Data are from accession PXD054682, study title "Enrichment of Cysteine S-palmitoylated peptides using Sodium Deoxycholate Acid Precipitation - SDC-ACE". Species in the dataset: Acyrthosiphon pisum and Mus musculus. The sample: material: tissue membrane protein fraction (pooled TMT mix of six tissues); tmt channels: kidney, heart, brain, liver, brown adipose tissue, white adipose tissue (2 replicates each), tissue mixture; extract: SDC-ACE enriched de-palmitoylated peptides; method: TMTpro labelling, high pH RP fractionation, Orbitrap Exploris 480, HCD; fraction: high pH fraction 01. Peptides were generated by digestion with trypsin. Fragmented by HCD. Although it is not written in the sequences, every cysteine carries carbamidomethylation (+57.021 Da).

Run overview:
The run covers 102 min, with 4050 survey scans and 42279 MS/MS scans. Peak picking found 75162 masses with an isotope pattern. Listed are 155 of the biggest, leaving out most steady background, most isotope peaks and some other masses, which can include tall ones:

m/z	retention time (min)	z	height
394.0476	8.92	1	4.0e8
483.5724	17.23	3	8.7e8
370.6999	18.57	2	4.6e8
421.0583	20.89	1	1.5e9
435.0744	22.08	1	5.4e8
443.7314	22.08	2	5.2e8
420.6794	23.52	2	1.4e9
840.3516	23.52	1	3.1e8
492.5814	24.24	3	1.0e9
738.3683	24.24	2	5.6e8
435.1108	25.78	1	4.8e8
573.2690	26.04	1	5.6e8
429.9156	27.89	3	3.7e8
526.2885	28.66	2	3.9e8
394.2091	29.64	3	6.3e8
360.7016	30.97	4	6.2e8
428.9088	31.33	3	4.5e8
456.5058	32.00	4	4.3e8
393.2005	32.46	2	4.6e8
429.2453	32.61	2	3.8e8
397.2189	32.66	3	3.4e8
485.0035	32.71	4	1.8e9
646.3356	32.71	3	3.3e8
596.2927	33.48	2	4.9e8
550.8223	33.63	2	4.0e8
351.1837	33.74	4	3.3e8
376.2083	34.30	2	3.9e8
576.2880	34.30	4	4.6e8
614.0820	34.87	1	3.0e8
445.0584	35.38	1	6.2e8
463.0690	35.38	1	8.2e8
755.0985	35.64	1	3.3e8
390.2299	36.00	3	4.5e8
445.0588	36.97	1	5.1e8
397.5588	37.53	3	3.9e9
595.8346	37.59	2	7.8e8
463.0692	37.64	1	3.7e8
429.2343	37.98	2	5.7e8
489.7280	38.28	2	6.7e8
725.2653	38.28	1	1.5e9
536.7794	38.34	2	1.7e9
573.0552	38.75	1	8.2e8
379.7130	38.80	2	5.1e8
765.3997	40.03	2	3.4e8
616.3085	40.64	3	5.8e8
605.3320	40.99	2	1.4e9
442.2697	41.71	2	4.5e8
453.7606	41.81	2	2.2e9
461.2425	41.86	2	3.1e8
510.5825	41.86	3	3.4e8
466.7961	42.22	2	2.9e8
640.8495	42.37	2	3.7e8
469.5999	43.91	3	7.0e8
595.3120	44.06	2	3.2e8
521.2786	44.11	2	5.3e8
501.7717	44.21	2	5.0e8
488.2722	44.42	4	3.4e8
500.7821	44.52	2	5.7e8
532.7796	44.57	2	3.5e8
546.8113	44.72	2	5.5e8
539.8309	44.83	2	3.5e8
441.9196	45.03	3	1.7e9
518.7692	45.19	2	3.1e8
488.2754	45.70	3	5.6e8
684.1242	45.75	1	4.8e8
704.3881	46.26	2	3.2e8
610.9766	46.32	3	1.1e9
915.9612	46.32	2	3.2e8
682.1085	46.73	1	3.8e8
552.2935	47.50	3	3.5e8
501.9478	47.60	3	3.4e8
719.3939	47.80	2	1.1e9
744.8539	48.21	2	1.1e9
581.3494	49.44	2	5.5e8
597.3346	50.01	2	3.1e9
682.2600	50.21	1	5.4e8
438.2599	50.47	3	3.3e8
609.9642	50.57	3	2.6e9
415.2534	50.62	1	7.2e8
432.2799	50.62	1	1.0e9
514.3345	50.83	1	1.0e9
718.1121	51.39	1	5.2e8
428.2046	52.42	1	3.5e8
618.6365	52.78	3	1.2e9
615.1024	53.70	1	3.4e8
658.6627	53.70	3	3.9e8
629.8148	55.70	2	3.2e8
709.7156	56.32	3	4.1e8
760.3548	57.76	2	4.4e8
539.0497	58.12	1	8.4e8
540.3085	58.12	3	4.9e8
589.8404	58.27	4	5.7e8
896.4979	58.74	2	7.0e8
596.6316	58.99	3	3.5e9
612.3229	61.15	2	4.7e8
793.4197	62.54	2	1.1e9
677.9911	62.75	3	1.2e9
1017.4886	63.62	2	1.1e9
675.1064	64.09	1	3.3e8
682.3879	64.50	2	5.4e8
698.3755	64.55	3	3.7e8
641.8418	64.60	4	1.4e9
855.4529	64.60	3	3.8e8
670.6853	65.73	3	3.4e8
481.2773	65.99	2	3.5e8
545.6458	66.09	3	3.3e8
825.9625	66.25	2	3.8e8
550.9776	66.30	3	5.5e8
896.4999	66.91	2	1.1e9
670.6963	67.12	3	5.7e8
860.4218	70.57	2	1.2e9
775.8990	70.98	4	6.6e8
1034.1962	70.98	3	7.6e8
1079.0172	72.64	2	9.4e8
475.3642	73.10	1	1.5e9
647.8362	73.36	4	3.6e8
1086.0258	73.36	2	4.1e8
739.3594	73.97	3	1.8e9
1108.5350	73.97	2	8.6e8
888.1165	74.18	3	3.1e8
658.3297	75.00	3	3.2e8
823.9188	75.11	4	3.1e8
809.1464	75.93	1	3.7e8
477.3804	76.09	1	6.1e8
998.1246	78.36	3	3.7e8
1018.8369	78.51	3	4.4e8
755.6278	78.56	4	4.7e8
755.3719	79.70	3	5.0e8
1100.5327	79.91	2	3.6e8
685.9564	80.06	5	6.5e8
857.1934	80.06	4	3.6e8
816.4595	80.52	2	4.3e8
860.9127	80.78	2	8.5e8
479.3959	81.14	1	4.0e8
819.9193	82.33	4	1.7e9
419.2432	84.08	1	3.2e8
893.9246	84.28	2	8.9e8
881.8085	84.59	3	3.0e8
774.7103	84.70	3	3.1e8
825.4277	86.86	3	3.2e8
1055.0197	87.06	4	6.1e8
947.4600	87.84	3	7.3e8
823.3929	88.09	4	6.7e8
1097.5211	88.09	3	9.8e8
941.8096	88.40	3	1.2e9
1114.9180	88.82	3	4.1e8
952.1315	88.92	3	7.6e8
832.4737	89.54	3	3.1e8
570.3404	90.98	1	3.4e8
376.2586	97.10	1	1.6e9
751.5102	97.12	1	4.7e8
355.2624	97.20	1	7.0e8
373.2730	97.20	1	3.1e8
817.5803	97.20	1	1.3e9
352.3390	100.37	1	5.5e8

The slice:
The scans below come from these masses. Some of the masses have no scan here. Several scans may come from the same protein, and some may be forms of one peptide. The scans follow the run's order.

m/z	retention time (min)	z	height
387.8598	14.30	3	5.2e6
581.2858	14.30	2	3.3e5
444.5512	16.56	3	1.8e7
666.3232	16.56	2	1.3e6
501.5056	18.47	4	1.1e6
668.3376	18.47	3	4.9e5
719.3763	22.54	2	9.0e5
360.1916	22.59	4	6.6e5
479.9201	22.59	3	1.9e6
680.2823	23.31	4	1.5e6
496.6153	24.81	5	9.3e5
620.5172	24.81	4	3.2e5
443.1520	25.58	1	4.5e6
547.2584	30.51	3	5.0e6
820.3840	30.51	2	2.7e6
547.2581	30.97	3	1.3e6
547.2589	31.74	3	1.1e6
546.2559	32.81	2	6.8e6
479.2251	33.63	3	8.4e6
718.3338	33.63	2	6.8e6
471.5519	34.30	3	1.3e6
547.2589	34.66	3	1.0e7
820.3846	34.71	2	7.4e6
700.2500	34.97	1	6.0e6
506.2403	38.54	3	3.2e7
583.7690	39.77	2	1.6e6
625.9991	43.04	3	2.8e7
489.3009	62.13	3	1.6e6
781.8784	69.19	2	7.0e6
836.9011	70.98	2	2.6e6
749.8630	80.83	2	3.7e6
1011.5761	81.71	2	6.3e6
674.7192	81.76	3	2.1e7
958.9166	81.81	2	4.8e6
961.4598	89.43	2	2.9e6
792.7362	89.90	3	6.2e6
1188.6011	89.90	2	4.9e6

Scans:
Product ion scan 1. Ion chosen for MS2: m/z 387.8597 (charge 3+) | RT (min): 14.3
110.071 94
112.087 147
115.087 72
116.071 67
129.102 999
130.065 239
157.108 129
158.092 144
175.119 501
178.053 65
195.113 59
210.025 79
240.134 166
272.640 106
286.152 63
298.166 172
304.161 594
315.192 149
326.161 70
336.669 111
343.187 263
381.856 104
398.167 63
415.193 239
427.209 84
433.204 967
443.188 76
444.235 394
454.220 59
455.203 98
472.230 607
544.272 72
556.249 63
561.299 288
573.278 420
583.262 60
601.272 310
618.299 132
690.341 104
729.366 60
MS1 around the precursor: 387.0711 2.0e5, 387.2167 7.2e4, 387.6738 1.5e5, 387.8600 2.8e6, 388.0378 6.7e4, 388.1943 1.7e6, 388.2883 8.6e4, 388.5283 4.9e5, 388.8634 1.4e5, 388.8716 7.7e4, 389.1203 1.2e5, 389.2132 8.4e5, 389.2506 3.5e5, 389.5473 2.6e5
Candidate: RWEEKEER 0.99
What each peak is:
175.119: y1
304.161: y2
433.204: y3
561.299: y4
690.341: y5
343.187: b2
472.230: b3
601.272: b4
729.366: b5
157.108: y1-H2O
158.092: y1-NH3
286.152: y2-H2O
415.193: y3-H2O
544.272: y4-NH3
272.640: y4-NH3++
336.669: y5-H2O++
326.161: b2-NH3
454.220: b3-H2O
455.203: b3-NH3
583.262: b4-H2O
315.192: a2
444.235: a3
573.278: a4
381.856: parent-H2O+++
112.087: immonium R-NH3

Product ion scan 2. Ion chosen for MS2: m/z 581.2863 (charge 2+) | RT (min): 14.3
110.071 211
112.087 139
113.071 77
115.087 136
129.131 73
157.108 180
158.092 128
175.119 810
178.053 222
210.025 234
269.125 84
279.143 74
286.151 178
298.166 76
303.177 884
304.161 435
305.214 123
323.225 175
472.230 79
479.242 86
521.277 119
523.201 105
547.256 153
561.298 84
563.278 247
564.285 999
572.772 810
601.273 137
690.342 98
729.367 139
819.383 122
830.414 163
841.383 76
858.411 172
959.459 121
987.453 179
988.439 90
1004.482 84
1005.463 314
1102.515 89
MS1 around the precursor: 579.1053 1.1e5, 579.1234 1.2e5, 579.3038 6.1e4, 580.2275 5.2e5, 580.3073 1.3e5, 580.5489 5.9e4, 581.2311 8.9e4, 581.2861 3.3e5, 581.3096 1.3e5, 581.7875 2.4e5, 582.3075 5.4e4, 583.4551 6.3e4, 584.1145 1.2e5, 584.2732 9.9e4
The same neutral mass as scan 1, at another charge and at about the same time. The peaks in common include scan 1's b3, b4, b5, y1, y2, y4 and y5.
Candidate: RWEEKEER 0.99
What each peak is:
175.119: y1
304.161: y2
561.298: y4
690.342: y5
819.383: y6
1005.463: y7
472.230: b3
601.273: b4
729.367: b5
858.411: b6
987.453: b7
157.108: y1-H2O
158.092: y1-NH3
286.151: y2-H2O
988.439: y7-NH3
841.383: b6-NH3
830.414: a6
959.459: a7
572.772: parent-NH3++
112.087: immonium R-NH3

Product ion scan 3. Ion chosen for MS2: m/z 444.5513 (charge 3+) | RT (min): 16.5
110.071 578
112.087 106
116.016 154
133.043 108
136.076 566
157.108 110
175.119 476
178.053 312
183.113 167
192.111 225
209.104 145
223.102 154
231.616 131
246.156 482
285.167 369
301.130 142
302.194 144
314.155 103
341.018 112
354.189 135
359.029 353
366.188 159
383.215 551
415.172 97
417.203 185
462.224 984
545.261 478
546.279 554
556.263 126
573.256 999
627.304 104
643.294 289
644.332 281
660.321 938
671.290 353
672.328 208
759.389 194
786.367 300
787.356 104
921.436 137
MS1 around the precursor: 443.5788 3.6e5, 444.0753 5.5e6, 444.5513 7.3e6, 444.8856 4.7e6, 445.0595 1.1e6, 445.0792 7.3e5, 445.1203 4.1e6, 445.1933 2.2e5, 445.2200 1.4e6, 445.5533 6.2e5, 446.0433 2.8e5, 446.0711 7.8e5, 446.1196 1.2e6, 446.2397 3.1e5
Candidate: RQCQVNYHAR 0.99
What each peak is:
175.119: y1
246.156: y2
383.215: y3
192.111: y3++
546.279: y4
660.321: y5
759.389: y6
285.167: b2
223.102: b3++
573.256: b4
672.328: b5
786.367: b6
157.108: y1-H2O
366.188: y3-NH3
643.294: y5-NH3
417.203: a3
545.261: a4
644.332: a5
209.104: int. HA
301.130: int. YH
415.172: int. NYH
110.071: immonium H
112.087: immonium R-NH3
133.043: immonium C(cam)
136.076: immonium Y

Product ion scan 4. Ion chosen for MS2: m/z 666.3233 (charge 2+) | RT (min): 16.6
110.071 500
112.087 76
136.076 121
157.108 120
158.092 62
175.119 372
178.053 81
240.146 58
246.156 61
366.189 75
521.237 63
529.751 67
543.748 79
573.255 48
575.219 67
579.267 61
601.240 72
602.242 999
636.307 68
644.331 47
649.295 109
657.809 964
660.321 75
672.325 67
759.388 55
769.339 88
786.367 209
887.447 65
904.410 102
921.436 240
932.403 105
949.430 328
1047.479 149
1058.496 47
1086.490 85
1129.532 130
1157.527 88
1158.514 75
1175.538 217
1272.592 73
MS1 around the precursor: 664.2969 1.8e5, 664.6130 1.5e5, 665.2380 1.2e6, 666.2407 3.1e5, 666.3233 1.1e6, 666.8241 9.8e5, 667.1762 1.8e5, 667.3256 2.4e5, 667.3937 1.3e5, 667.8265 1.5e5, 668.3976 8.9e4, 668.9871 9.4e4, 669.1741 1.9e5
Same neutral mass as scan 3, at another charge and at about the same time. Shared peaks include scan 3's b4, b5, b6, y1, y2, y5 and y6.
Candidate: RQCQVNYHAR 0.99
What each peak is:
175.119: y1
246.156: y2
660.321: y5
759.388: y6
887.447: y7
1047.479: y8
1175.538: y9
573.255: b4
672.325: b5
786.367: b6
949.430: b7
1086.490: b8
543.748: b8++
1157.527: b9
579.267: b9++
157.108: y1-H2O
158.092: y1-NH3
366.189: y3-NH3
1158.514: y9-NH3
769.339: b6-NH3
932.403: b7-NH3
644.331: a5
921.436: a7
1058.496: a8
1129.532: a9
657.809: parent-NH3++
110.071: immonium H
112.087: immonium R-NH3
136.076: immonium Y

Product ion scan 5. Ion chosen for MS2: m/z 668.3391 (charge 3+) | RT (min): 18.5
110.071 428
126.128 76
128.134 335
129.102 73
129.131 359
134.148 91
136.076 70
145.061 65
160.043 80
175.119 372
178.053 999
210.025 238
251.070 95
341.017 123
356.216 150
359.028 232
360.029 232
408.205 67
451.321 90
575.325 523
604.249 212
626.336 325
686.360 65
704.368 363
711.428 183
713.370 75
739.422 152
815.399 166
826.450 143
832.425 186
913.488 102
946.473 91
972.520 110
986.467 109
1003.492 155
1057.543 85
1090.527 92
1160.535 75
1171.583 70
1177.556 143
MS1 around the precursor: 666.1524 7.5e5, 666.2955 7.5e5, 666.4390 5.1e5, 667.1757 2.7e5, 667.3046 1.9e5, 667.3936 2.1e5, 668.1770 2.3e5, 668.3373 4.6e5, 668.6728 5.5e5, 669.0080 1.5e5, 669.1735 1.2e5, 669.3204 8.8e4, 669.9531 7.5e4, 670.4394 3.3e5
Candidate: LGRQGNLSSSGNQEGSQKR 0.99
What each peak is:
175.119: y1
575.325: y5
704.368: y6
832.425: y7
946.473: y8
1003.492: y9
1090.527: y10
1177.556: y11
626.336: b6
739.422: b7
826.450: b8
913.488: b9
1057.543: b11
1171.583: b12
686.360: y6-H2O
815.399: y7-NH3
408.205: y7-NH3++
986.467: y9-NH3
1160.535: y11-NH3
711.428: a7
145.061: int. SG

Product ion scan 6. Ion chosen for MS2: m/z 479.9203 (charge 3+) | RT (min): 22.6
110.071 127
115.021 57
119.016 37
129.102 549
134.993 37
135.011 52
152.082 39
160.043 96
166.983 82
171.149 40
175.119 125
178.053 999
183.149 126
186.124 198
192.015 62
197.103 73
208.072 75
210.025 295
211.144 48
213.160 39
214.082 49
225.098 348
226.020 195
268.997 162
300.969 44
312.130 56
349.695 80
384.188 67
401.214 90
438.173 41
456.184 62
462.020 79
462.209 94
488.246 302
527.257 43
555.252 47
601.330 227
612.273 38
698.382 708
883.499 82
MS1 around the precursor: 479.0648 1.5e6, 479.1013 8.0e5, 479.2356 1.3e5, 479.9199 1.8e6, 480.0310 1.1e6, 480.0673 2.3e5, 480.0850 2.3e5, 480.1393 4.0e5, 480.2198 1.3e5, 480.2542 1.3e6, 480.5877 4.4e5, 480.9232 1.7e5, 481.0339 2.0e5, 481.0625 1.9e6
Candidate: SHSSGVGKPLSPER 0.99
What each peak is:
175.119: y1
401.214: y3
488.246: y4
601.330: y5
698.382: y6
349.695: y6++
883.499: y8
225.098: b2
312.130: b3
456.184: b5
555.252: b6
612.273: b7
384.188: y3-NH3
438.173: b5-H2O
197.103: a2
527.257: a6
183.149: int. PL-CO
186.124: int. GK
211.144: int. PL
110.071: immonium H

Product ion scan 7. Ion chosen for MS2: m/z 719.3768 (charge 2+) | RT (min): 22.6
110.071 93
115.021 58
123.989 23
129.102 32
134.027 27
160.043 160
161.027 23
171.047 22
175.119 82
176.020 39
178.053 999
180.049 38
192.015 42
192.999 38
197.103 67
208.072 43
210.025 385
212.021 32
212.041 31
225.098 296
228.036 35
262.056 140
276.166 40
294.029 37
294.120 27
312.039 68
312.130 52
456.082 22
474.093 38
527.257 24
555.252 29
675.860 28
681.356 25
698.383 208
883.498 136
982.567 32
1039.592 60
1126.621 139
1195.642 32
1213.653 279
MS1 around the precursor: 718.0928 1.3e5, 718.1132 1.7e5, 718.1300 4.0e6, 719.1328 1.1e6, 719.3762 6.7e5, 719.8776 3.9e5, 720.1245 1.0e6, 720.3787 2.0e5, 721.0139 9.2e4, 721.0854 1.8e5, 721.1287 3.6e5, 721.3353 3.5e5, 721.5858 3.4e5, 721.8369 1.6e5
The same neutral mass as scan 6, at another charge and at about the same time. The peaks in common include scan 6's b2, b3, b6, y1, y6 and y8.
Candidate: SHSSGVGKPLSPER 0.99
What each peak is:
175.119: y1
698.383: y6
883.498: y8
982.567: y9
1039.592: y10
1126.621: y11
1213.653: y12
675.860: y13++
225.098: b2
312.130: b3
555.252: b6
681.356: y6-NH3
1195.642: y12-H2O
294.120: b3-H2O
197.103: a2
527.257: a6
110.071: immonium H

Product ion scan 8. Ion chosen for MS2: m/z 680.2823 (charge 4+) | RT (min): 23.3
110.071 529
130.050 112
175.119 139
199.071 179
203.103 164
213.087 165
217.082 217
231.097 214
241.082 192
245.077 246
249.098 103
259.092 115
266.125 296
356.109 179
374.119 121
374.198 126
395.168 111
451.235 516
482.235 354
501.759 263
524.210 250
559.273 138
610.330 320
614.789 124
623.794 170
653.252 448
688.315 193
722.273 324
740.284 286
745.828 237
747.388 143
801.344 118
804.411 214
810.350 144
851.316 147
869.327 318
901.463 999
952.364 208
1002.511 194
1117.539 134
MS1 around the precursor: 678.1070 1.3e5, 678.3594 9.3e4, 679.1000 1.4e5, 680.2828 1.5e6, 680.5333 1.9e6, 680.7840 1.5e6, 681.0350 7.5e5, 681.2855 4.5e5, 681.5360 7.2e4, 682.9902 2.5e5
Candidate: HQEEESETEEDEEDTPGHKSGYR 0.99
What each peak is:
175.119: y1
482.235: y4
610.330: y5
747.388: y6
374.198: y6++
804.411: y7
901.463: y8
451.235: y8++
1002.511: y9
501.759: y9++
1117.539: y10
559.273: y10++
623.794: y11++
688.315: y12++
745.828: y13++
810.350: y14++
266.125: b2
395.168: b3
524.210: b4
653.252: b5
740.284: b6
869.327: b7
614.789: y11-H2O++
801.344: y14-H2O++
249.098: b2-NH3
722.273: b6-H2O
851.316: b7-H2O
952.364: b8-H2O
199.071: int. ES-H2O
203.103: int. ET-CO
213.087: int. ET-H2O
217.082: int. ES
231.097: int. ET
241.082: int. EE-H2O
245.077: int. ED
259.092: int. EE
356.109: int. EED-H2O
374.119: int. EED
110.071: immonium H

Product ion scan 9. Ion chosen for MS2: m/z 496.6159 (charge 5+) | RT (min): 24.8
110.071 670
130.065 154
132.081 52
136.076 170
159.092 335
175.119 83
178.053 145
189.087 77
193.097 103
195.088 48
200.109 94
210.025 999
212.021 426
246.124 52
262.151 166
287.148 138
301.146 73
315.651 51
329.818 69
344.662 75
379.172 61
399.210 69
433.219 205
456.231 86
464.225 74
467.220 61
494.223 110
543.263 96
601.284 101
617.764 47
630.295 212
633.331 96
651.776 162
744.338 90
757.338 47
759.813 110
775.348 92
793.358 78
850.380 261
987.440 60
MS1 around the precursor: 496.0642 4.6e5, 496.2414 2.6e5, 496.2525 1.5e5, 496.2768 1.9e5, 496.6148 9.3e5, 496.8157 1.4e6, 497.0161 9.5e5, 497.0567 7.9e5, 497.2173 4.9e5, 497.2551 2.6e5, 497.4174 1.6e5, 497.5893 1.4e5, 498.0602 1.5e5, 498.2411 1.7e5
Candidate: SGYRHSSWSEGEEHGYSSGHSR 0.99
What each peak is:
175.119: y1
262.151: y2
399.210: y3
200.109: y3++
456.231: y4
543.263: y5
630.295: y6
315.651: y6++
793.358: y7
850.380: y8
987.440: y9
494.223: y9++
329.818: y9+++
651.776: y12++
759.813: y14++
464.225: b4
601.284: b5
301.146: b5++
344.662: b6++
775.348: b7
617.764: b11++
757.338: b7-H2O
379.172: b7-H2O++
195.088: int. HG
110.071: immonium H
136.076: immonium Y
159.092: immonium W

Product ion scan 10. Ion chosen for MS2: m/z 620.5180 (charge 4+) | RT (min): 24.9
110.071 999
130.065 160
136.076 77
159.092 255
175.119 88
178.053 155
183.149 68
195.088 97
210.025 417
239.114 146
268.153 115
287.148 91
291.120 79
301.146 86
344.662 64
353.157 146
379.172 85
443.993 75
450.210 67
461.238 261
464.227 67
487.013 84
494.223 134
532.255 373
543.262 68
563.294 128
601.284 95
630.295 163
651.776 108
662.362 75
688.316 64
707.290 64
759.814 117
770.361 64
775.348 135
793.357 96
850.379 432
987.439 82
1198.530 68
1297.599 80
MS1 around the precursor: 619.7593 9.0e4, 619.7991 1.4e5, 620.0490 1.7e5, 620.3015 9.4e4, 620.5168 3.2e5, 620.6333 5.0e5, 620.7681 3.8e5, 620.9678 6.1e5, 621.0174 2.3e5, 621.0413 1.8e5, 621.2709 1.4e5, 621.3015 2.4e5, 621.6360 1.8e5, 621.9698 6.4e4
The same neutral mass as scan 9, at another charge and at about the same time. Recurring here: scan 9's y5, y6, y7, y8, y9, y9++, y12++ and y14++.
Candidate: SGYRHSSWSEGEEHGYSSGHSR 0.99
What each peak is:
175.119: y1
543.262: y5
630.295: y6
793.357: y7
850.379: y8
987.439: y9
494.223: y9++
651.776: y12++
759.814: y14++
464.227: b4
601.284: b5
301.146: b5++
688.316: b6
344.662: b6++
775.348: b7
707.290: y13-H2O++
379.172: b7-H2O++
195.088: int. HG
110.071: immonium H
136.076: immonium Y
159.092: immonium W
Further peaks fit a co-eluting peptide: HTNPIVENGQTHPCQK, charge 3, m/z 620.63; its peaks: b2 239.114, b3 353.157, b4 450.210, y4 532.255, b5 563.294, b6 662.362, y6 770.361, y10 1198.530, y11 1297.599

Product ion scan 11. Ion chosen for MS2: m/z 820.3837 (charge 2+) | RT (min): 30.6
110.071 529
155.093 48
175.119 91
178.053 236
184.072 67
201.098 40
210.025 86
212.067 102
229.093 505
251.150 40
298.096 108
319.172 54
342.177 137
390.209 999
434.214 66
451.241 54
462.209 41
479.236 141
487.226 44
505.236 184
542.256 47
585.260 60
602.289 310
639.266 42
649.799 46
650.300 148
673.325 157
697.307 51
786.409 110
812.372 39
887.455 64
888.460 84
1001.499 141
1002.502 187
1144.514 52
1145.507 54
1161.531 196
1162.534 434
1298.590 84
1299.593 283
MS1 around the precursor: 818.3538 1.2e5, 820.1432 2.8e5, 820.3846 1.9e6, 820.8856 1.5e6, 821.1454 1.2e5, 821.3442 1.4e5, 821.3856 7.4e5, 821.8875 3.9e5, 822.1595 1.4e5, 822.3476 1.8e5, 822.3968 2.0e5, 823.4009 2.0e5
Candidate: NNIHCNTIAPN[Deamidated]AGSR 0.99
What each peak is:
175.119: y1
319.172: y3
390.209: y4
505.236: y5
602.289: y6
673.325: y7
786.409: y8
887.455: y9
1001.499: y10
1161.531: y11
1298.590: y12
649.799: y12++
229.093: b2
342.177: b3
479.236: b4
639.266: b5
487.226: y5-H2O
585.260: y6-NH3
1144.514: y11-NH3
212.067: b2-NH3
462.209: b4-NH3
201.098: a2
451.241: a4
251.150: int. IH
298.096: int. HC
110.071: immonium H

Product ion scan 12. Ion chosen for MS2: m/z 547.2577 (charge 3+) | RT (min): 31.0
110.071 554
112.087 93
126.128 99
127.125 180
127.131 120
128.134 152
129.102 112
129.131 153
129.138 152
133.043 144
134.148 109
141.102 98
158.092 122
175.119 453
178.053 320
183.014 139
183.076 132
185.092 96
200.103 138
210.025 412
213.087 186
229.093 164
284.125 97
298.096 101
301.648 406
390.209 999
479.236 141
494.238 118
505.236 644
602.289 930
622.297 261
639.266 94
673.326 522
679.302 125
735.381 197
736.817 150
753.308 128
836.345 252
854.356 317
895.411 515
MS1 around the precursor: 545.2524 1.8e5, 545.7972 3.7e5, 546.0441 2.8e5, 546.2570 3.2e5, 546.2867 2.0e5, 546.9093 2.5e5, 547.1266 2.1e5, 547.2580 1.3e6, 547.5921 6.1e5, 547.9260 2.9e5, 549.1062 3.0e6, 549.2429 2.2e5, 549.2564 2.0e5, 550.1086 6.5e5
The same neutral mass as scan 11, in a different charge state and at about the same time. Shared peaks include that scan's b2, b4, b5, y1, y4, y5, y6 and y7.
Candidate: NNIHCNTIAPN[Deamidated]AGSR 0.99
What each peak is:
175.119: y1
390.209: y4
505.236: y5
602.289: y6
301.648: y6++
673.326: y7
229.093: b2
479.236: b4
639.266: b5
753.308: b6
854.356: b7
158.092: y1-NH3
836.345: b7-H2O
185.092: int. PN[Deamidated]-CO
213.087: int. PN[Deamidated]
284.125: int. APN[Deamidated]
298.096: int. HC
110.071: immonium H
112.087: immonium R-NH3
133.043: immonium C(cam)

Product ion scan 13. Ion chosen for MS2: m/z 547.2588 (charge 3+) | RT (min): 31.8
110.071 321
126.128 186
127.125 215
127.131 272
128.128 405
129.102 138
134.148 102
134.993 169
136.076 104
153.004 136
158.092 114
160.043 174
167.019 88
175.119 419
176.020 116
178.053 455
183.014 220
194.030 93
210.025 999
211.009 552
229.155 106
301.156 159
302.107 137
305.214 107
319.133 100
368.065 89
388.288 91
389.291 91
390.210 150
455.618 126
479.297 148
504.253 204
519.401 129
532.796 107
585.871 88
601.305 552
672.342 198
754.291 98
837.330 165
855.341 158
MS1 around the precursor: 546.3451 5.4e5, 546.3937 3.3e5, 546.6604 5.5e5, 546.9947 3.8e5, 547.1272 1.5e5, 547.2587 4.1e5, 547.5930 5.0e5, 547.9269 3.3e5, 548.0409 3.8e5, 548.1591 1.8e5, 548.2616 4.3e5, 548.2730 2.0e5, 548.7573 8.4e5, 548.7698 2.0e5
Candidate: N[Deamidated]NIHCNTIAPNAGSR 0.45; alternatively NN[Deamidated]IHCNTIAPNAGSR 0.30; alternatively NNIHCN[Deamidated]TIAPNAGSR 0.20
What each peak is (top candidate):
175.119: y1
390.210: y4
504.253: y5
601.305: y6
301.156: y6++
672.342: y7
754.291: b6
855.341: b7
158.092: y1-NH3
837.330: b7-H2O
110.071: immonium H

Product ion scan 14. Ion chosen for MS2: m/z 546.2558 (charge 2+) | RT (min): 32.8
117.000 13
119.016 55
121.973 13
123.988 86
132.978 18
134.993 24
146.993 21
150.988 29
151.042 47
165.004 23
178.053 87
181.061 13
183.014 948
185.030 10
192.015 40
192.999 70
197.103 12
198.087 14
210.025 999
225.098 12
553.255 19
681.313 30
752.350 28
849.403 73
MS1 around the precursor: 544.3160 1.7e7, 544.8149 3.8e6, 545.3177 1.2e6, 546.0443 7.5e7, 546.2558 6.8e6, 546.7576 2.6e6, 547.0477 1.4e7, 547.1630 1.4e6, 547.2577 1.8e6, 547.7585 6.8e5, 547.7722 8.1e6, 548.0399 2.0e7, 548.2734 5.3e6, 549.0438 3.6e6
Candidate: QNPAQFCAR 0.90
What each peak is:
553.255: y4
681.313: y5
752.350: y6
849.403: y7
225.098: b2-H2O

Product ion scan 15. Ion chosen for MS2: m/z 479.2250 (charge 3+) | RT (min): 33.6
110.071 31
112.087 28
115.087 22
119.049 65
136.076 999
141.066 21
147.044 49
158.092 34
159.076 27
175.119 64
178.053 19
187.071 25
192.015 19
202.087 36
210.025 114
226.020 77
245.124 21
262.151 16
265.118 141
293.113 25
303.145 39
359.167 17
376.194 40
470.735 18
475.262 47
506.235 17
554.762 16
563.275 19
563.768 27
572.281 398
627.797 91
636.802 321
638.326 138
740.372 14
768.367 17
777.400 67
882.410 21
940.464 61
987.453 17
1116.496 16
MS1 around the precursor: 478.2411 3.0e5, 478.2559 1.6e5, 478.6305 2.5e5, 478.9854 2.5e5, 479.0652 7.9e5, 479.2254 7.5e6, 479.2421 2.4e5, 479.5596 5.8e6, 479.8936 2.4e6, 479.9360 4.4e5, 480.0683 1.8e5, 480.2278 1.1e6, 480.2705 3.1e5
Candidate: YEGEYRYVNSR 0.99
What each peak is:
175.119: y1
262.151: y2
376.194: y3
475.262: y4
638.326: y5
572.281: y9++
636.802: y10++
293.113: b2
158.092: y1-NH3
245.124: y2-NH3
359.167: y3-NH3
777.400: y6-NH3
940.464: y7-NH3
470.735: y7-NH3++
563.275: y9-H2O++
563.768: y9-NH3++
627.797: y10-H2O++
265.118: a2
159.076: int. EG-CO
187.071: int. EG
506.235: int. GEYR
112.087: immonium R-NH3
136.076: immonium Y

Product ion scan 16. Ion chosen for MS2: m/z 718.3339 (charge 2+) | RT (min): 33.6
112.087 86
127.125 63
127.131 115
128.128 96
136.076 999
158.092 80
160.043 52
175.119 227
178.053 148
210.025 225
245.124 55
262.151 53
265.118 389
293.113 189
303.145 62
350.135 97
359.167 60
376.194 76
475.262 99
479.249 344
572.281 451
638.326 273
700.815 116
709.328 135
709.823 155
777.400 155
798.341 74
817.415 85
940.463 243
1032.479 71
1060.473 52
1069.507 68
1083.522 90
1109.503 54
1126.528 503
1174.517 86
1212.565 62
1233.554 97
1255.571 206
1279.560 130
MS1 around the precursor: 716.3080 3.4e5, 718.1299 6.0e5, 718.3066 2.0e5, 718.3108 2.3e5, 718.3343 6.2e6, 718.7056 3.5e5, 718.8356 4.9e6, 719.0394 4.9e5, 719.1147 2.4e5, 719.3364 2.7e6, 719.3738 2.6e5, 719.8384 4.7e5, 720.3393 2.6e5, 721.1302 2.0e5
The same neutral mass as scan 15, at another charge and at about the same time. The peaks in common include scan 15's b2, y1, y2, y3, y4, y5 and y9++.
Candidate: YEGEYRYVNSR 0.99
What each peak is:
175.119: y1
262.151: y2
376.194: y3
475.262: y4
638.326: y5
479.249: y7++
572.281: y9++
293.113: b2
350.135: b3
798.341: b6
1060.473: b8
1174.517: b9
158.092: y1-NH3
245.124: y2-NH3
359.167: y3-NH3
777.400: y6-NH3
940.463: y7-NH3
1069.507: y8-NH3
1126.528: y9-NH3
1255.571: y10-NH3
265.118: a2
1032.479: a8
709.328: parent-H2O++
709.823: parent-NH3++
112.087: immonium R-NH3
136.076: immonium Y

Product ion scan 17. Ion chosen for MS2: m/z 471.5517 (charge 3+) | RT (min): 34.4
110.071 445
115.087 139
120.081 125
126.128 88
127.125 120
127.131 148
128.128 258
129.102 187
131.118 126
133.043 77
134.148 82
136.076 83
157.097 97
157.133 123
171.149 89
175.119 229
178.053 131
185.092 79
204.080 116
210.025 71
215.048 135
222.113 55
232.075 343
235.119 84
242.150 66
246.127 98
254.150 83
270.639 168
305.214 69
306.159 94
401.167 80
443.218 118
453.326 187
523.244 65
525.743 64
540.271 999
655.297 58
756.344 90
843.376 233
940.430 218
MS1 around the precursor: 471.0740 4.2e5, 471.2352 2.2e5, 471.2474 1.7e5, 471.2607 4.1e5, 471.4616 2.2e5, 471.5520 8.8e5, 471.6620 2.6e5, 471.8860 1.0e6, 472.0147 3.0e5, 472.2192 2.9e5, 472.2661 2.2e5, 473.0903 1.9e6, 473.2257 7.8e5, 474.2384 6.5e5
Candidate: ACLQPSTDPHMR 0.99
What each peak is:
175.119: y1
306.159: y2
443.218: y3
222.113: y3++
540.271: y4
270.639: y4++
655.297: y5
756.344: y6
843.376: y7
940.430: y8
232.075: b2
523.244: y4-NH3
525.743: y9-H2O++
204.080: a2
157.097: int. PS-CO
185.092: int. PS
235.119: int. PH
242.150: int. LQ
401.167: int. PSTD
110.071: immonium H
133.043: immonium C(cam)

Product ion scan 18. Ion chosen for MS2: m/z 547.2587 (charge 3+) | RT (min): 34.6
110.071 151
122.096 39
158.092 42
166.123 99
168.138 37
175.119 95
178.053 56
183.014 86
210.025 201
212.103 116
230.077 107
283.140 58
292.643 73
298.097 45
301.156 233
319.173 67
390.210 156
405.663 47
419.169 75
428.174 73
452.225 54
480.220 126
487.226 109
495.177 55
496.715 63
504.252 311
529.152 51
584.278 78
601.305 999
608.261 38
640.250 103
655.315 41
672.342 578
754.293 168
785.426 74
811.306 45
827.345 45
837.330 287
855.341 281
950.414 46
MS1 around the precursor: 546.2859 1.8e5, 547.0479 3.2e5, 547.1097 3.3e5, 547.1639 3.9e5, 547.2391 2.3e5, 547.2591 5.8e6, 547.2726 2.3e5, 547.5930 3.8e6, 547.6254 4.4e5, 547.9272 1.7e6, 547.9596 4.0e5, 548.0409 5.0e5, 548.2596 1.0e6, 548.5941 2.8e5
Same neutral mass as scan 11, at another charge, but 4 min later. A modification may sit on another residue here, which would move the fragments between the two sites. The peaks in common include scan 11's y1, y3 and y4.
Candidate: N[Deamidated]NIHCNTIAPNAGSR 0.60; alternatively NN[Deamidated]IHCNTIAPNAGSR 0.40
What each peak is (top candidate):
175.119: y1
319.173: y3
390.210: y4
504.252: y5
601.305: y6
301.156: y6++
672.342: y7
785.426: y8
230.077: b2
480.220: b4
640.250: b5
754.293: b6
855.341: b7
428.174: b7++
158.092: y1-NH3
487.226: y5-NH3
584.278: y6-NH3
292.643: y6-NH3++
655.315: y7-NH3
837.330: b7-H2O
419.169: b7-H2O++
950.414: b8-H2O
452.225: a4
827.345: a7
212.103: int. PN
283.140: int. APN
298.097: int. HC
110.071: immonium H

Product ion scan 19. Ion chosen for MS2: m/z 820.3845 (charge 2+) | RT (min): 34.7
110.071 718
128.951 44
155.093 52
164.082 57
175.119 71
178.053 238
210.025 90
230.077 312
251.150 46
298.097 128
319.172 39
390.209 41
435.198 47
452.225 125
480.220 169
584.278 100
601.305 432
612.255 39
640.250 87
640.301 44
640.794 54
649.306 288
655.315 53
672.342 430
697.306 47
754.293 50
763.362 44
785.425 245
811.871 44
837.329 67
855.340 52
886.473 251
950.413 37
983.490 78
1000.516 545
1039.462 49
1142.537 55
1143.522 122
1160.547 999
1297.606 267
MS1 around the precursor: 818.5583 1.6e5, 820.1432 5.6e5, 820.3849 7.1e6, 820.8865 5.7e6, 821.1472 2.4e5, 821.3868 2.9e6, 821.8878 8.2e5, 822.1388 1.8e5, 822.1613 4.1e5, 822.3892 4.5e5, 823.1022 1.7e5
The same precursor as scan 11, but 4 min later. A modification may sit on another residue here, which would move the fragments between the two sites. The peaks in common include that scan's y1, y3 and y4.
Candidate: NN[Deamidated]IHCNTIAPNAGSR 0.75; alternatively N[Deamidated]NIHCNTIAPNAGSR 0.20
What each peak is (top candidate):
175.119: y1
319.172: y3
390.209: y4
601.305: y6
672.342: y7
785.425: y8
886.473: y9
1000.516: y10
1160.547: y11
1297.606: y12
649.306: y12++
763.362: y14++
230.077: b2
480.220: b4
640.250: b5
754.293: b6
855.340: b7
1039.462: b9
584.278: y6-NH3
655.315: y7-NH3
983.490: y10-NH3
1142.537: y11-H2O
1143.522: y11-NH3
640.301: y12-H2O++
640.794: y12-NH3++
837.329: b7-H2O
950.413: b8-H2O
452.225: a4
612.255: a5
811.871: parent-NH3++
251.150: int. IH
298.097: int. HC
110.071: immonium H

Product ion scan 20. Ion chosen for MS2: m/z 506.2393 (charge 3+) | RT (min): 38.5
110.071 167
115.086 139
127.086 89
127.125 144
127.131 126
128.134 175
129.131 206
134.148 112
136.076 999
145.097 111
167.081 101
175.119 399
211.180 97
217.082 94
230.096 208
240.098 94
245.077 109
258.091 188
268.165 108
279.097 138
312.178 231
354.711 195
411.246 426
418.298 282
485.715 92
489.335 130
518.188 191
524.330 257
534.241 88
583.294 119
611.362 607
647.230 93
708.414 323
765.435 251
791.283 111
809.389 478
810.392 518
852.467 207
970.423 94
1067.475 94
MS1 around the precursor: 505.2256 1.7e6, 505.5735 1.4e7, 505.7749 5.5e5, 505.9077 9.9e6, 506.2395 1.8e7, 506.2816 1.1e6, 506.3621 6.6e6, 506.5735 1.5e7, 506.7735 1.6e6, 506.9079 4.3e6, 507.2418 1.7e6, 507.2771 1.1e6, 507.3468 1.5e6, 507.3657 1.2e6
Candidate: QEYDESGPSIVHR 0.99
What each peak is:
175.119: y1
312.178: y2
411.246: y3
524.330: y4
611.362: y5
708.414: y6
354.711: y6++
765.435: y7
852.467: y8
240.098: b2-H2O
518.188: b4-H2O
647.230: b5-H2O
791.283: b7-H2O
217.082: int. ES
245.077: int. DE
279.097: int. YD
110.071: immonium H
136.076: immonium Y

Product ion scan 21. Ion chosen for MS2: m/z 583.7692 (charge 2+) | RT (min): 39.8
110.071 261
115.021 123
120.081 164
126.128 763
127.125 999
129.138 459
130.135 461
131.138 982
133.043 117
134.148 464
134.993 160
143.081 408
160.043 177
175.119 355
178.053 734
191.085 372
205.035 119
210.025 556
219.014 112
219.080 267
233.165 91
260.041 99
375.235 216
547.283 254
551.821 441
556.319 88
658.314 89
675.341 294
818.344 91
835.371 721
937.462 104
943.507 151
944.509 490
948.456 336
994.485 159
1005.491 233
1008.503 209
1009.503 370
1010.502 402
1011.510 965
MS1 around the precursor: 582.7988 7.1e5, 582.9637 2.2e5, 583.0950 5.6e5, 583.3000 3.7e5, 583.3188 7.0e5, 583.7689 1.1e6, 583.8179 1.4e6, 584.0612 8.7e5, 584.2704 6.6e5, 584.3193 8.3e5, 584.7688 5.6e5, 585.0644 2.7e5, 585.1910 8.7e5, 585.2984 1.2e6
Candidate: SMICQGDISR 0.99
What each peak is:
175.119: y1
375.235: y3
547.283: y5
675.341: y6
835.371: y7
948.456: y8
219.080: b2
658.314: y6-NH3
818.344: y7-NH3
191.085: a2
133.043: immonium C(cam)

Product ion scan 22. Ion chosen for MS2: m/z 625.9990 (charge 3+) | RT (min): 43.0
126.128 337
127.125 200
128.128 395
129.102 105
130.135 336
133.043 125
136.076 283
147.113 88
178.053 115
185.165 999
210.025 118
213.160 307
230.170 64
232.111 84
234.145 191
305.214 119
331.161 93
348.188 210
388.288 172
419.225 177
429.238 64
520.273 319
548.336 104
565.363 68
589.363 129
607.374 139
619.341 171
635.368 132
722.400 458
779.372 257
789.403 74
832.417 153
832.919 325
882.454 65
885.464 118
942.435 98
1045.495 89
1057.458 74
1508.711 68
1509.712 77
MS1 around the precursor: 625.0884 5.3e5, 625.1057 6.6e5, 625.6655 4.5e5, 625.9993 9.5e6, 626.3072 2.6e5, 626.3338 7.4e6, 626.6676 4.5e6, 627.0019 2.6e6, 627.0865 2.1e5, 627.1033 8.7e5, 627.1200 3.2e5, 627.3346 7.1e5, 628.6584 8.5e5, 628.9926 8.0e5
Candidate: unknown

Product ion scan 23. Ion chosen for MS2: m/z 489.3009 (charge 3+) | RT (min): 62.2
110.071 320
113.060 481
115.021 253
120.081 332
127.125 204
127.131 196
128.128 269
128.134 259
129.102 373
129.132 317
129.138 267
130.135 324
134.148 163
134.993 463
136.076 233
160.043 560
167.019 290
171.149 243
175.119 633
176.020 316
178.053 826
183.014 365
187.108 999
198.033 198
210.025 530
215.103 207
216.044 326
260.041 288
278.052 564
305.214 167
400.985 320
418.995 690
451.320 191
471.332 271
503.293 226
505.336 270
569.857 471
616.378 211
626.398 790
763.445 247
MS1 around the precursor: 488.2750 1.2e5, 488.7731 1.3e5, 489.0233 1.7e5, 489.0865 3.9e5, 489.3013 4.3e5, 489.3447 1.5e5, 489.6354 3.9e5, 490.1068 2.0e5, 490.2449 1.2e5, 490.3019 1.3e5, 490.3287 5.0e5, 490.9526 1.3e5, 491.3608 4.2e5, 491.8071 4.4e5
Candidate: DVLENKLLPLRR 0.85
What each peak is:
175.119: y1
505.336: y8++
569.857: y9++
626.398: y10++
215.103: b2
187.108: a2

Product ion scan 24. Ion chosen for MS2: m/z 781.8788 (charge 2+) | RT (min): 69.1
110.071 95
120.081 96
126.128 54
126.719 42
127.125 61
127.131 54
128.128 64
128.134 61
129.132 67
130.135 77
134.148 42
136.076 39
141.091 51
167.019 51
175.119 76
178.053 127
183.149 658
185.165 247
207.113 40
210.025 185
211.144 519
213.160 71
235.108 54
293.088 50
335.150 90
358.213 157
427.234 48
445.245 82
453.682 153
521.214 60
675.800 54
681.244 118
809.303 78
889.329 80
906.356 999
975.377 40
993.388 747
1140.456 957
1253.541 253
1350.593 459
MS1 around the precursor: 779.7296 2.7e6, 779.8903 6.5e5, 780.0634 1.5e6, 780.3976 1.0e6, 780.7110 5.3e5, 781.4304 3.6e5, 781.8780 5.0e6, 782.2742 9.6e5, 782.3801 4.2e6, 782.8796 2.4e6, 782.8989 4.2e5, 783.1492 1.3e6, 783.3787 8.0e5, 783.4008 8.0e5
Candidate: VIPLFSPQCGECR 0.99
What each peak is:
175.119: y1
335.150: y2
521.214: y4
681.244: y5
809.303: y6
906.356: y7
453.682: y7++
993.388: y8
1140.456: y9
1253.541: y10
1350.593: y11
675.800: y11++
213.160: b2
889.329: y7-NH3
975.377: y8-H2O
185.165: a2
183.149: int. IP-CO
207.113: int. FS-CO
211.144: int. IP
235.108: int. FS
358.213: int. PLF
445.245: int. PLFS
120.081: immonium F

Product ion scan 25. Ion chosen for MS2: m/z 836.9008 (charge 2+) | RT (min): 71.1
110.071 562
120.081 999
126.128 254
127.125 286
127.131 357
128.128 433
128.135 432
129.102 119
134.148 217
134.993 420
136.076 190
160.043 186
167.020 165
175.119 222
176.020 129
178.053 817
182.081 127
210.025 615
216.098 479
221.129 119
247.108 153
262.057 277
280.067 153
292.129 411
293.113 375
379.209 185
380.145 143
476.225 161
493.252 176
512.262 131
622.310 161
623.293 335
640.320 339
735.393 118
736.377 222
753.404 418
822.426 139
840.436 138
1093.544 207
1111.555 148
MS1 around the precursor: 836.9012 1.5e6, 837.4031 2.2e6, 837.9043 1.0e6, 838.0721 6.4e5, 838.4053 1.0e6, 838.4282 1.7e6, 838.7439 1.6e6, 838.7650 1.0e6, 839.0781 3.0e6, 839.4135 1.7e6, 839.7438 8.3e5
Candidate: QIHNFISTSTFSQY 0.90
What each peak is:
182.081: y1
379.209: b3
493.252: b4
640.320: b5
753.404: b6
840.436: b7
292.129: y2-H2O
293.113: y2-NH3
380.145: y3-NH3
476.225: b4-NH3
622.310: b5-H2O
623.293: b5-NH3
735.393: b6-H2O
736.377: b6-NH3
822.426: b7-H2O
1111.555: b10-H2O
216.098: int. SQ
512.262: int. IHNF
110.071: immonium H
120.081: immonium F
136.076: immonium Y

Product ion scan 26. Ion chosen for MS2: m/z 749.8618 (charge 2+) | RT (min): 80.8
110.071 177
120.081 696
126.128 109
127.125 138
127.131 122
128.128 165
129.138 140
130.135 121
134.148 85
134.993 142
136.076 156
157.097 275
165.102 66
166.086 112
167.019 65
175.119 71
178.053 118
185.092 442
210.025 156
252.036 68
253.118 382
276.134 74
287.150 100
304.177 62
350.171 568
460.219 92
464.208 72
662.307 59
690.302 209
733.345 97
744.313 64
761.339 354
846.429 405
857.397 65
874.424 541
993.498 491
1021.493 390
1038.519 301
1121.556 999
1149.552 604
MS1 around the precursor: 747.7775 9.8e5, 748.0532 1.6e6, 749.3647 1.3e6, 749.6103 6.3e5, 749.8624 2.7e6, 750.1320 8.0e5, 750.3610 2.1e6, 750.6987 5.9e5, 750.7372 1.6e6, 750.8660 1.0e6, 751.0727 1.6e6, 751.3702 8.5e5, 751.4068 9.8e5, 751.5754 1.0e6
Candidate: FRCPEALFQPSF 0.50; alternatively FRCPEAIFQPSF 0.50
What each peak is (top candidate):
166.086: y1
253.118: y2
350.171: y3
304.177: b2
464.208: b3
690.302: b5
761.339: b6
874.424: b7
1021.493: b8
1149.552: b9
460.219: y4-H2O
287.150: b2-NH3
744.313: b6-NH3
857.397: b7-NH3
662.307: a5
733.345: a6
846.429: a7
993.498: a8
1121.556: a9
157.097: int. PS-CO
185.092: int. PS
276.134: int. FQ
120.081: immonium F

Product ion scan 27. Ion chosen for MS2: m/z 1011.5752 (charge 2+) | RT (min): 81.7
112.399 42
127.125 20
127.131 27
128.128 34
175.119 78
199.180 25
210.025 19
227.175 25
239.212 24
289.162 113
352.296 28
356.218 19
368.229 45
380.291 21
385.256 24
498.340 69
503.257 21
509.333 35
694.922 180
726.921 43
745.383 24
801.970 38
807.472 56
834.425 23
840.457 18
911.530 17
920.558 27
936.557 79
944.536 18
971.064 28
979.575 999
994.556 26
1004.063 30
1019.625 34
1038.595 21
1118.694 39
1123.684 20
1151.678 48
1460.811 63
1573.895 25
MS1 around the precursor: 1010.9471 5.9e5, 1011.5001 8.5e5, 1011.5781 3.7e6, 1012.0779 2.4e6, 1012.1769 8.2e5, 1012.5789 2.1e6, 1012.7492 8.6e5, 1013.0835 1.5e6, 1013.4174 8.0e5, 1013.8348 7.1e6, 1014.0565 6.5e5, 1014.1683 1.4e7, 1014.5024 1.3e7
Candidate: LLEVDNRVVLPM[Oxidation]ELPIR 0.99
What each peak is:
175.119: y1
385.256: y3
498.340: y4
726.921: y12++
227.175: b2
356.218: b3
840.457: b7
1038.595: b9
1151.678: b10
368.229: y3-NH3
807.472: y7-CH4SO
920.558: y8-CH4SO
1019.625: y9-CH4SO
1118.694: y10-CH4SO
694.922: y12-CH4SO++
1460.811: b13-CH4SO
1573.895: b14-CH4SO
199.180: a2
1123.684: a10
979.575: parent-CH4SO++

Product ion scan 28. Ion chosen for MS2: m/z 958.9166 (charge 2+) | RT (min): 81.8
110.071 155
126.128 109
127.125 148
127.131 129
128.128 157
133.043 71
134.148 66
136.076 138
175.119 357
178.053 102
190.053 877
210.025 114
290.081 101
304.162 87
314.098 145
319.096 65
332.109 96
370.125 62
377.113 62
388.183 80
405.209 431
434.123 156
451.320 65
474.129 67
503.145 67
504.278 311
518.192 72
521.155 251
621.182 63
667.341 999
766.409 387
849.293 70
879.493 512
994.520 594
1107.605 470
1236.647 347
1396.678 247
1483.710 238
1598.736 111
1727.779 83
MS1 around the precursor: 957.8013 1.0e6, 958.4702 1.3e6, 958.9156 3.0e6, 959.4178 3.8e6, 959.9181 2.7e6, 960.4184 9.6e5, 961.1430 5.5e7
Candidate: [Acetyl]-M[Oxidation]EDSCELDLVYVTER 0.99
What each peak is:
175.119: y1
304.162: y2
405.209: y3
504.278: y4
667.341: y5
766.409: y6
879.493: y7
994.520: y8
1107.605: y9
1236.647: y10
1396.678: y11
1483.710: y12
1598.736: y13
1727.779: y14
190.053: b1
319.096: b2
434.123: b3
521.155: b4
388.183: y3-NH3
370.125: b3-CH4SO
503.145: b4-H2O
290.081: int. CE
314.098: int. EDS-H2O
332.109: int. EDS
377.113: int. SCE
518.192: int. CELD
133.043: immonium C(cam)
136.076: immonium Y

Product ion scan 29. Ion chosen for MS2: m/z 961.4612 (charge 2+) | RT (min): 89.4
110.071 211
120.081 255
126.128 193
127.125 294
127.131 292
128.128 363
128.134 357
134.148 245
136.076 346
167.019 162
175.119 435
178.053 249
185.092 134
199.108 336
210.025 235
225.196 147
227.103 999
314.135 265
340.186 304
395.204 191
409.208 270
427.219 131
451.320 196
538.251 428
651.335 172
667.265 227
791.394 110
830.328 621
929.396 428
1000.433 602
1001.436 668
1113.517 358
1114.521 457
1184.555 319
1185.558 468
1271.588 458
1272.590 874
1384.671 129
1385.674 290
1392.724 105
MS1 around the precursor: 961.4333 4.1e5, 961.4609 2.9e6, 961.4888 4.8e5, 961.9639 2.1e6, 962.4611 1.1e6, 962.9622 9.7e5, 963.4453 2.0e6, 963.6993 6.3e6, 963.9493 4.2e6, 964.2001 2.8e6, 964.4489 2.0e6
Candidate: [Gln->pyro-Glu]-QISPELSALAVYCCATR 0.99
What each peak is:
175.119: y1
667.265: y5
830.328: y6
929.396: y7
1000.433: y8
1113.517: y9
1184.555: y10
1271.588: y11
1384.671: y12
409.208: b4
538.251: b5
651.335: b6
791.394: b8-H2O
314.135: int. SPE
340.186: int. PEL
427.219: int. ISPE
136.076: immonium Y
1001.436: y8 isotope
1114.521: y9 isotope

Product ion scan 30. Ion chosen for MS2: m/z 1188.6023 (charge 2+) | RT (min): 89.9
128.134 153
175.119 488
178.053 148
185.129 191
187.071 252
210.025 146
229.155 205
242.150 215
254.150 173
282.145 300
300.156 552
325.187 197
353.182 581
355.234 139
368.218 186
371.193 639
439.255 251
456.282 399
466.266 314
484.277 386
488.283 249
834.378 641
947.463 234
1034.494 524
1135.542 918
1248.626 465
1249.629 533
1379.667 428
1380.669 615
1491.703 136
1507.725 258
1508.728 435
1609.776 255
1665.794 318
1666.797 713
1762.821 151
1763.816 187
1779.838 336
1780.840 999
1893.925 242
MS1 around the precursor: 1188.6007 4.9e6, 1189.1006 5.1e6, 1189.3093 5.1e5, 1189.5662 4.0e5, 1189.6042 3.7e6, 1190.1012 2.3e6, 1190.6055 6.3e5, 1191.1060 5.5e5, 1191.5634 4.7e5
Candidate: EGLALINGTQMITSLGCEALER 0.99
What each peak is:
175.119: y1
488.283: y4
834.378: y7
947.463: y8
1034.494: y9
1135.542: y10
1248.626: y11
1379.667: y12
1507.725: y13
1665.794: y15
1779.838: y16
187.071: b2
300.156: b3
371.193: b4
484.277: b5
1762.821: y16-NH3
282.145: b3-H2O
353.182: b4-H2O
466.266: b5-H2O
456.282: a5
185.129: int. LA
242.150: int. GLA
355.234: int. GLAL
1249.629: y11 isotope
1380.669: y12 isotope
1508.728: y13 isotope
1763.816: y16-NH3 isotope

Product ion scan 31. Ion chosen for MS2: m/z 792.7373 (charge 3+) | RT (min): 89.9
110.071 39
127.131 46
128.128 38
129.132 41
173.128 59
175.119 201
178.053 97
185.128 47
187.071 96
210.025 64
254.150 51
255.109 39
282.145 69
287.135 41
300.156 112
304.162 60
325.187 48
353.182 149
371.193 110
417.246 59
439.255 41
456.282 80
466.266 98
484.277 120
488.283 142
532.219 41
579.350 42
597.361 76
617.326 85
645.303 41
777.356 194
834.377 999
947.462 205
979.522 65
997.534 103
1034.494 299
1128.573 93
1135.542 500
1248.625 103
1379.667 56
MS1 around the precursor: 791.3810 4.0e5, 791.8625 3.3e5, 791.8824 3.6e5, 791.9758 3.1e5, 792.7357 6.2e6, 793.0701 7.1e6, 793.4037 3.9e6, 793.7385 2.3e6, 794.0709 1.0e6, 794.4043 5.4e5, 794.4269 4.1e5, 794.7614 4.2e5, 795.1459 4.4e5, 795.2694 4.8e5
The same neutral mass as scan 30, in a different charge state and at about the same time. Recurring here: that scan's y1, y4, y7, y8, y9, y10, y11 and y12.
Candidate: EGLALINGTQMITSLGCEALER 0.99
What each peak is:
175.119: y1
304.162: y2
417.246: y3
488.283: y4
617.326: y5
777.356: y6
834.377: y7
947.462: y8
1034.494: y9
1135.542: y10
1248.625: y11
1379.667: y12
187.071: b2
300.156: b3
371.193: b4
484.277: b5
597.361: b6
997.534: b10
1128.573: b11
287.135: y2-NH3
282.145: b3-H2O
353.182: b4-H2O
466.266: b5-H2O
579.350: b6-H2O
979.522: b10-H2O
456.282: a5
185.128: int. LA

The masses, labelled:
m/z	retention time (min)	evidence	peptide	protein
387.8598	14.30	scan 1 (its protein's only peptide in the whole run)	RWEEKEER	Lclat1 (rests on one peptide)
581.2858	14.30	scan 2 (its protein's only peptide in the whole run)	RWEEKEER	Lclat1 (rests on one peptide)
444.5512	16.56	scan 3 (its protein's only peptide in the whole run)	RQCQVNYHAR	Slc25a46 (rests on one peptide)
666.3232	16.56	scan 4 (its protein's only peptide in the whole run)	RQCQVNYHAR	Slc25a46 (rests on one peptide)
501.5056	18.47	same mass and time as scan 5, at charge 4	LGRQGNLSSSGNQEGSQKR	FLG2 of Homo sapiens, a contaminant
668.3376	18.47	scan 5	LGRQGNLSSSGNQEGSQKR	FLG2 of Homo sapiens, a contaminant
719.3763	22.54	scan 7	SHSSGVGKPLSPER	Hal
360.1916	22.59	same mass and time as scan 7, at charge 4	SHSSGVGKPLSPER	Hal
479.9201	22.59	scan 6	SHSSGVGKPLSPER	Hal
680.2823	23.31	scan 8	HQEEESETEEDEEDTPGHKSGYR	FLG2 of Homo sapiens, a contaminant
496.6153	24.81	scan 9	SGYRHSSWSEGEEHGYSSGHSR	FLG2 of Homo sapiens, a contaminant
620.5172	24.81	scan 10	SGYRHSSWSEGEEHGYSSGHSR	FLG2 of Homo sapiens, a contaminant
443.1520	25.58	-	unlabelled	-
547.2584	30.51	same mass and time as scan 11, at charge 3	NNIHCNTIAPN[Deamidated]AGSR	Hsd17b4
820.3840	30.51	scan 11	NNIHCNTIAPN[Deamidated]AGSR	Hsd17b4
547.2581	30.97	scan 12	NNIHCNTIAPN[Deamidated]AGSR	Hsd17b4
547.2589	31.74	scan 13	N[Deamidated]NIHCNTIAPNAGSR (site uncertain)	Hsd17b4
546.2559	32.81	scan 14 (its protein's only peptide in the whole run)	QNPAQFCAR	Retreg2 (rests on one peptide)
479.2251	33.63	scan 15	YEGEYRYVNSR	Abcd3
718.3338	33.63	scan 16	YEGEYRYVNSR	Abcd3
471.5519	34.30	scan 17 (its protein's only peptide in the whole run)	ACLQPSTDPHMR	Dnaaf5 (rests on one peptide)
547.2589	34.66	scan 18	N[Deamidated]NIHCNTIAPNAGSR (site uncertain)	Hsd17b4
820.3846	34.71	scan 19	NN[Deamidated]IHCNTIAPNAGSR (site uncertain)	Hsd17b4
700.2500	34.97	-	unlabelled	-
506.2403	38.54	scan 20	QEYDESGPSIVHR	Actb (or a close relative)
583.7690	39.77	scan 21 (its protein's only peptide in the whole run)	SMICQGDISR	Smg6 (rests on one peptide)
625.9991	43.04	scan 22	unlabelled	-
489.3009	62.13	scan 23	DVLENKLLPLRR	Dnm1 (or a close relative)
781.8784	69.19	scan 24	VIPLFSPQCGECR	Adh1
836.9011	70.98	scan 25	QIHNFISTSTFSQY	Adh1
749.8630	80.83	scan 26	FRCPEALFQPSF (I or L uncertain)	Actb (or a close relative)
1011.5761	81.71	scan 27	LLEVDNRVVLPM[Oxidation]ELPIR	Mtco2
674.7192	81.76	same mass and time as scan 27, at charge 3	LLEVDNRVVLPM[Oxidation]ELPIR	Mtco2
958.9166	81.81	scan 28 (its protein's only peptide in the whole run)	[Acetyl]-M[Oxidation]EDSCELDLVYVTER	Tns1 (rests on one peptide)
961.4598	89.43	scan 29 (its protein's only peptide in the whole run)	[Gln->pyro-Glu]-QISPELSALAVYCCATR	Plcd3 (rests on one peptide)
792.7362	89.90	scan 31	EGLALINGTQMITSLGCEALER	Hal
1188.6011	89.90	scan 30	EGLALINGTQMITSLGCEALER	Hal

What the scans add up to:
- Scans 5, 8, 9 and 10: 3 peptides of Filaggrin-2 (FLG2, Q5D862, Homo sapiens), a common contaminant. These scans cover residues 108-148 and 162-180 of its 2391 residues.
- Scans 6, 7, 30 and 31: 2 peptides of Histidine ammonia-lyase (Hal, P35492). These scans cover residues 193-206 and 301-322 of its 657 residues.
- Scans 20 and 26: 2 peptides of Actin, cytoplasmic 1 (Actb, P60710). These scans cover residues 255-266 and 360-372 of its 375 residues. Each could also come from a close relative.
- Scans 24 and 25: 2 peptides of Alcohol dehydrogenase 1 (Adh1, P00329). These scans cover residues 90-102 and 137-150 of its 375 residues.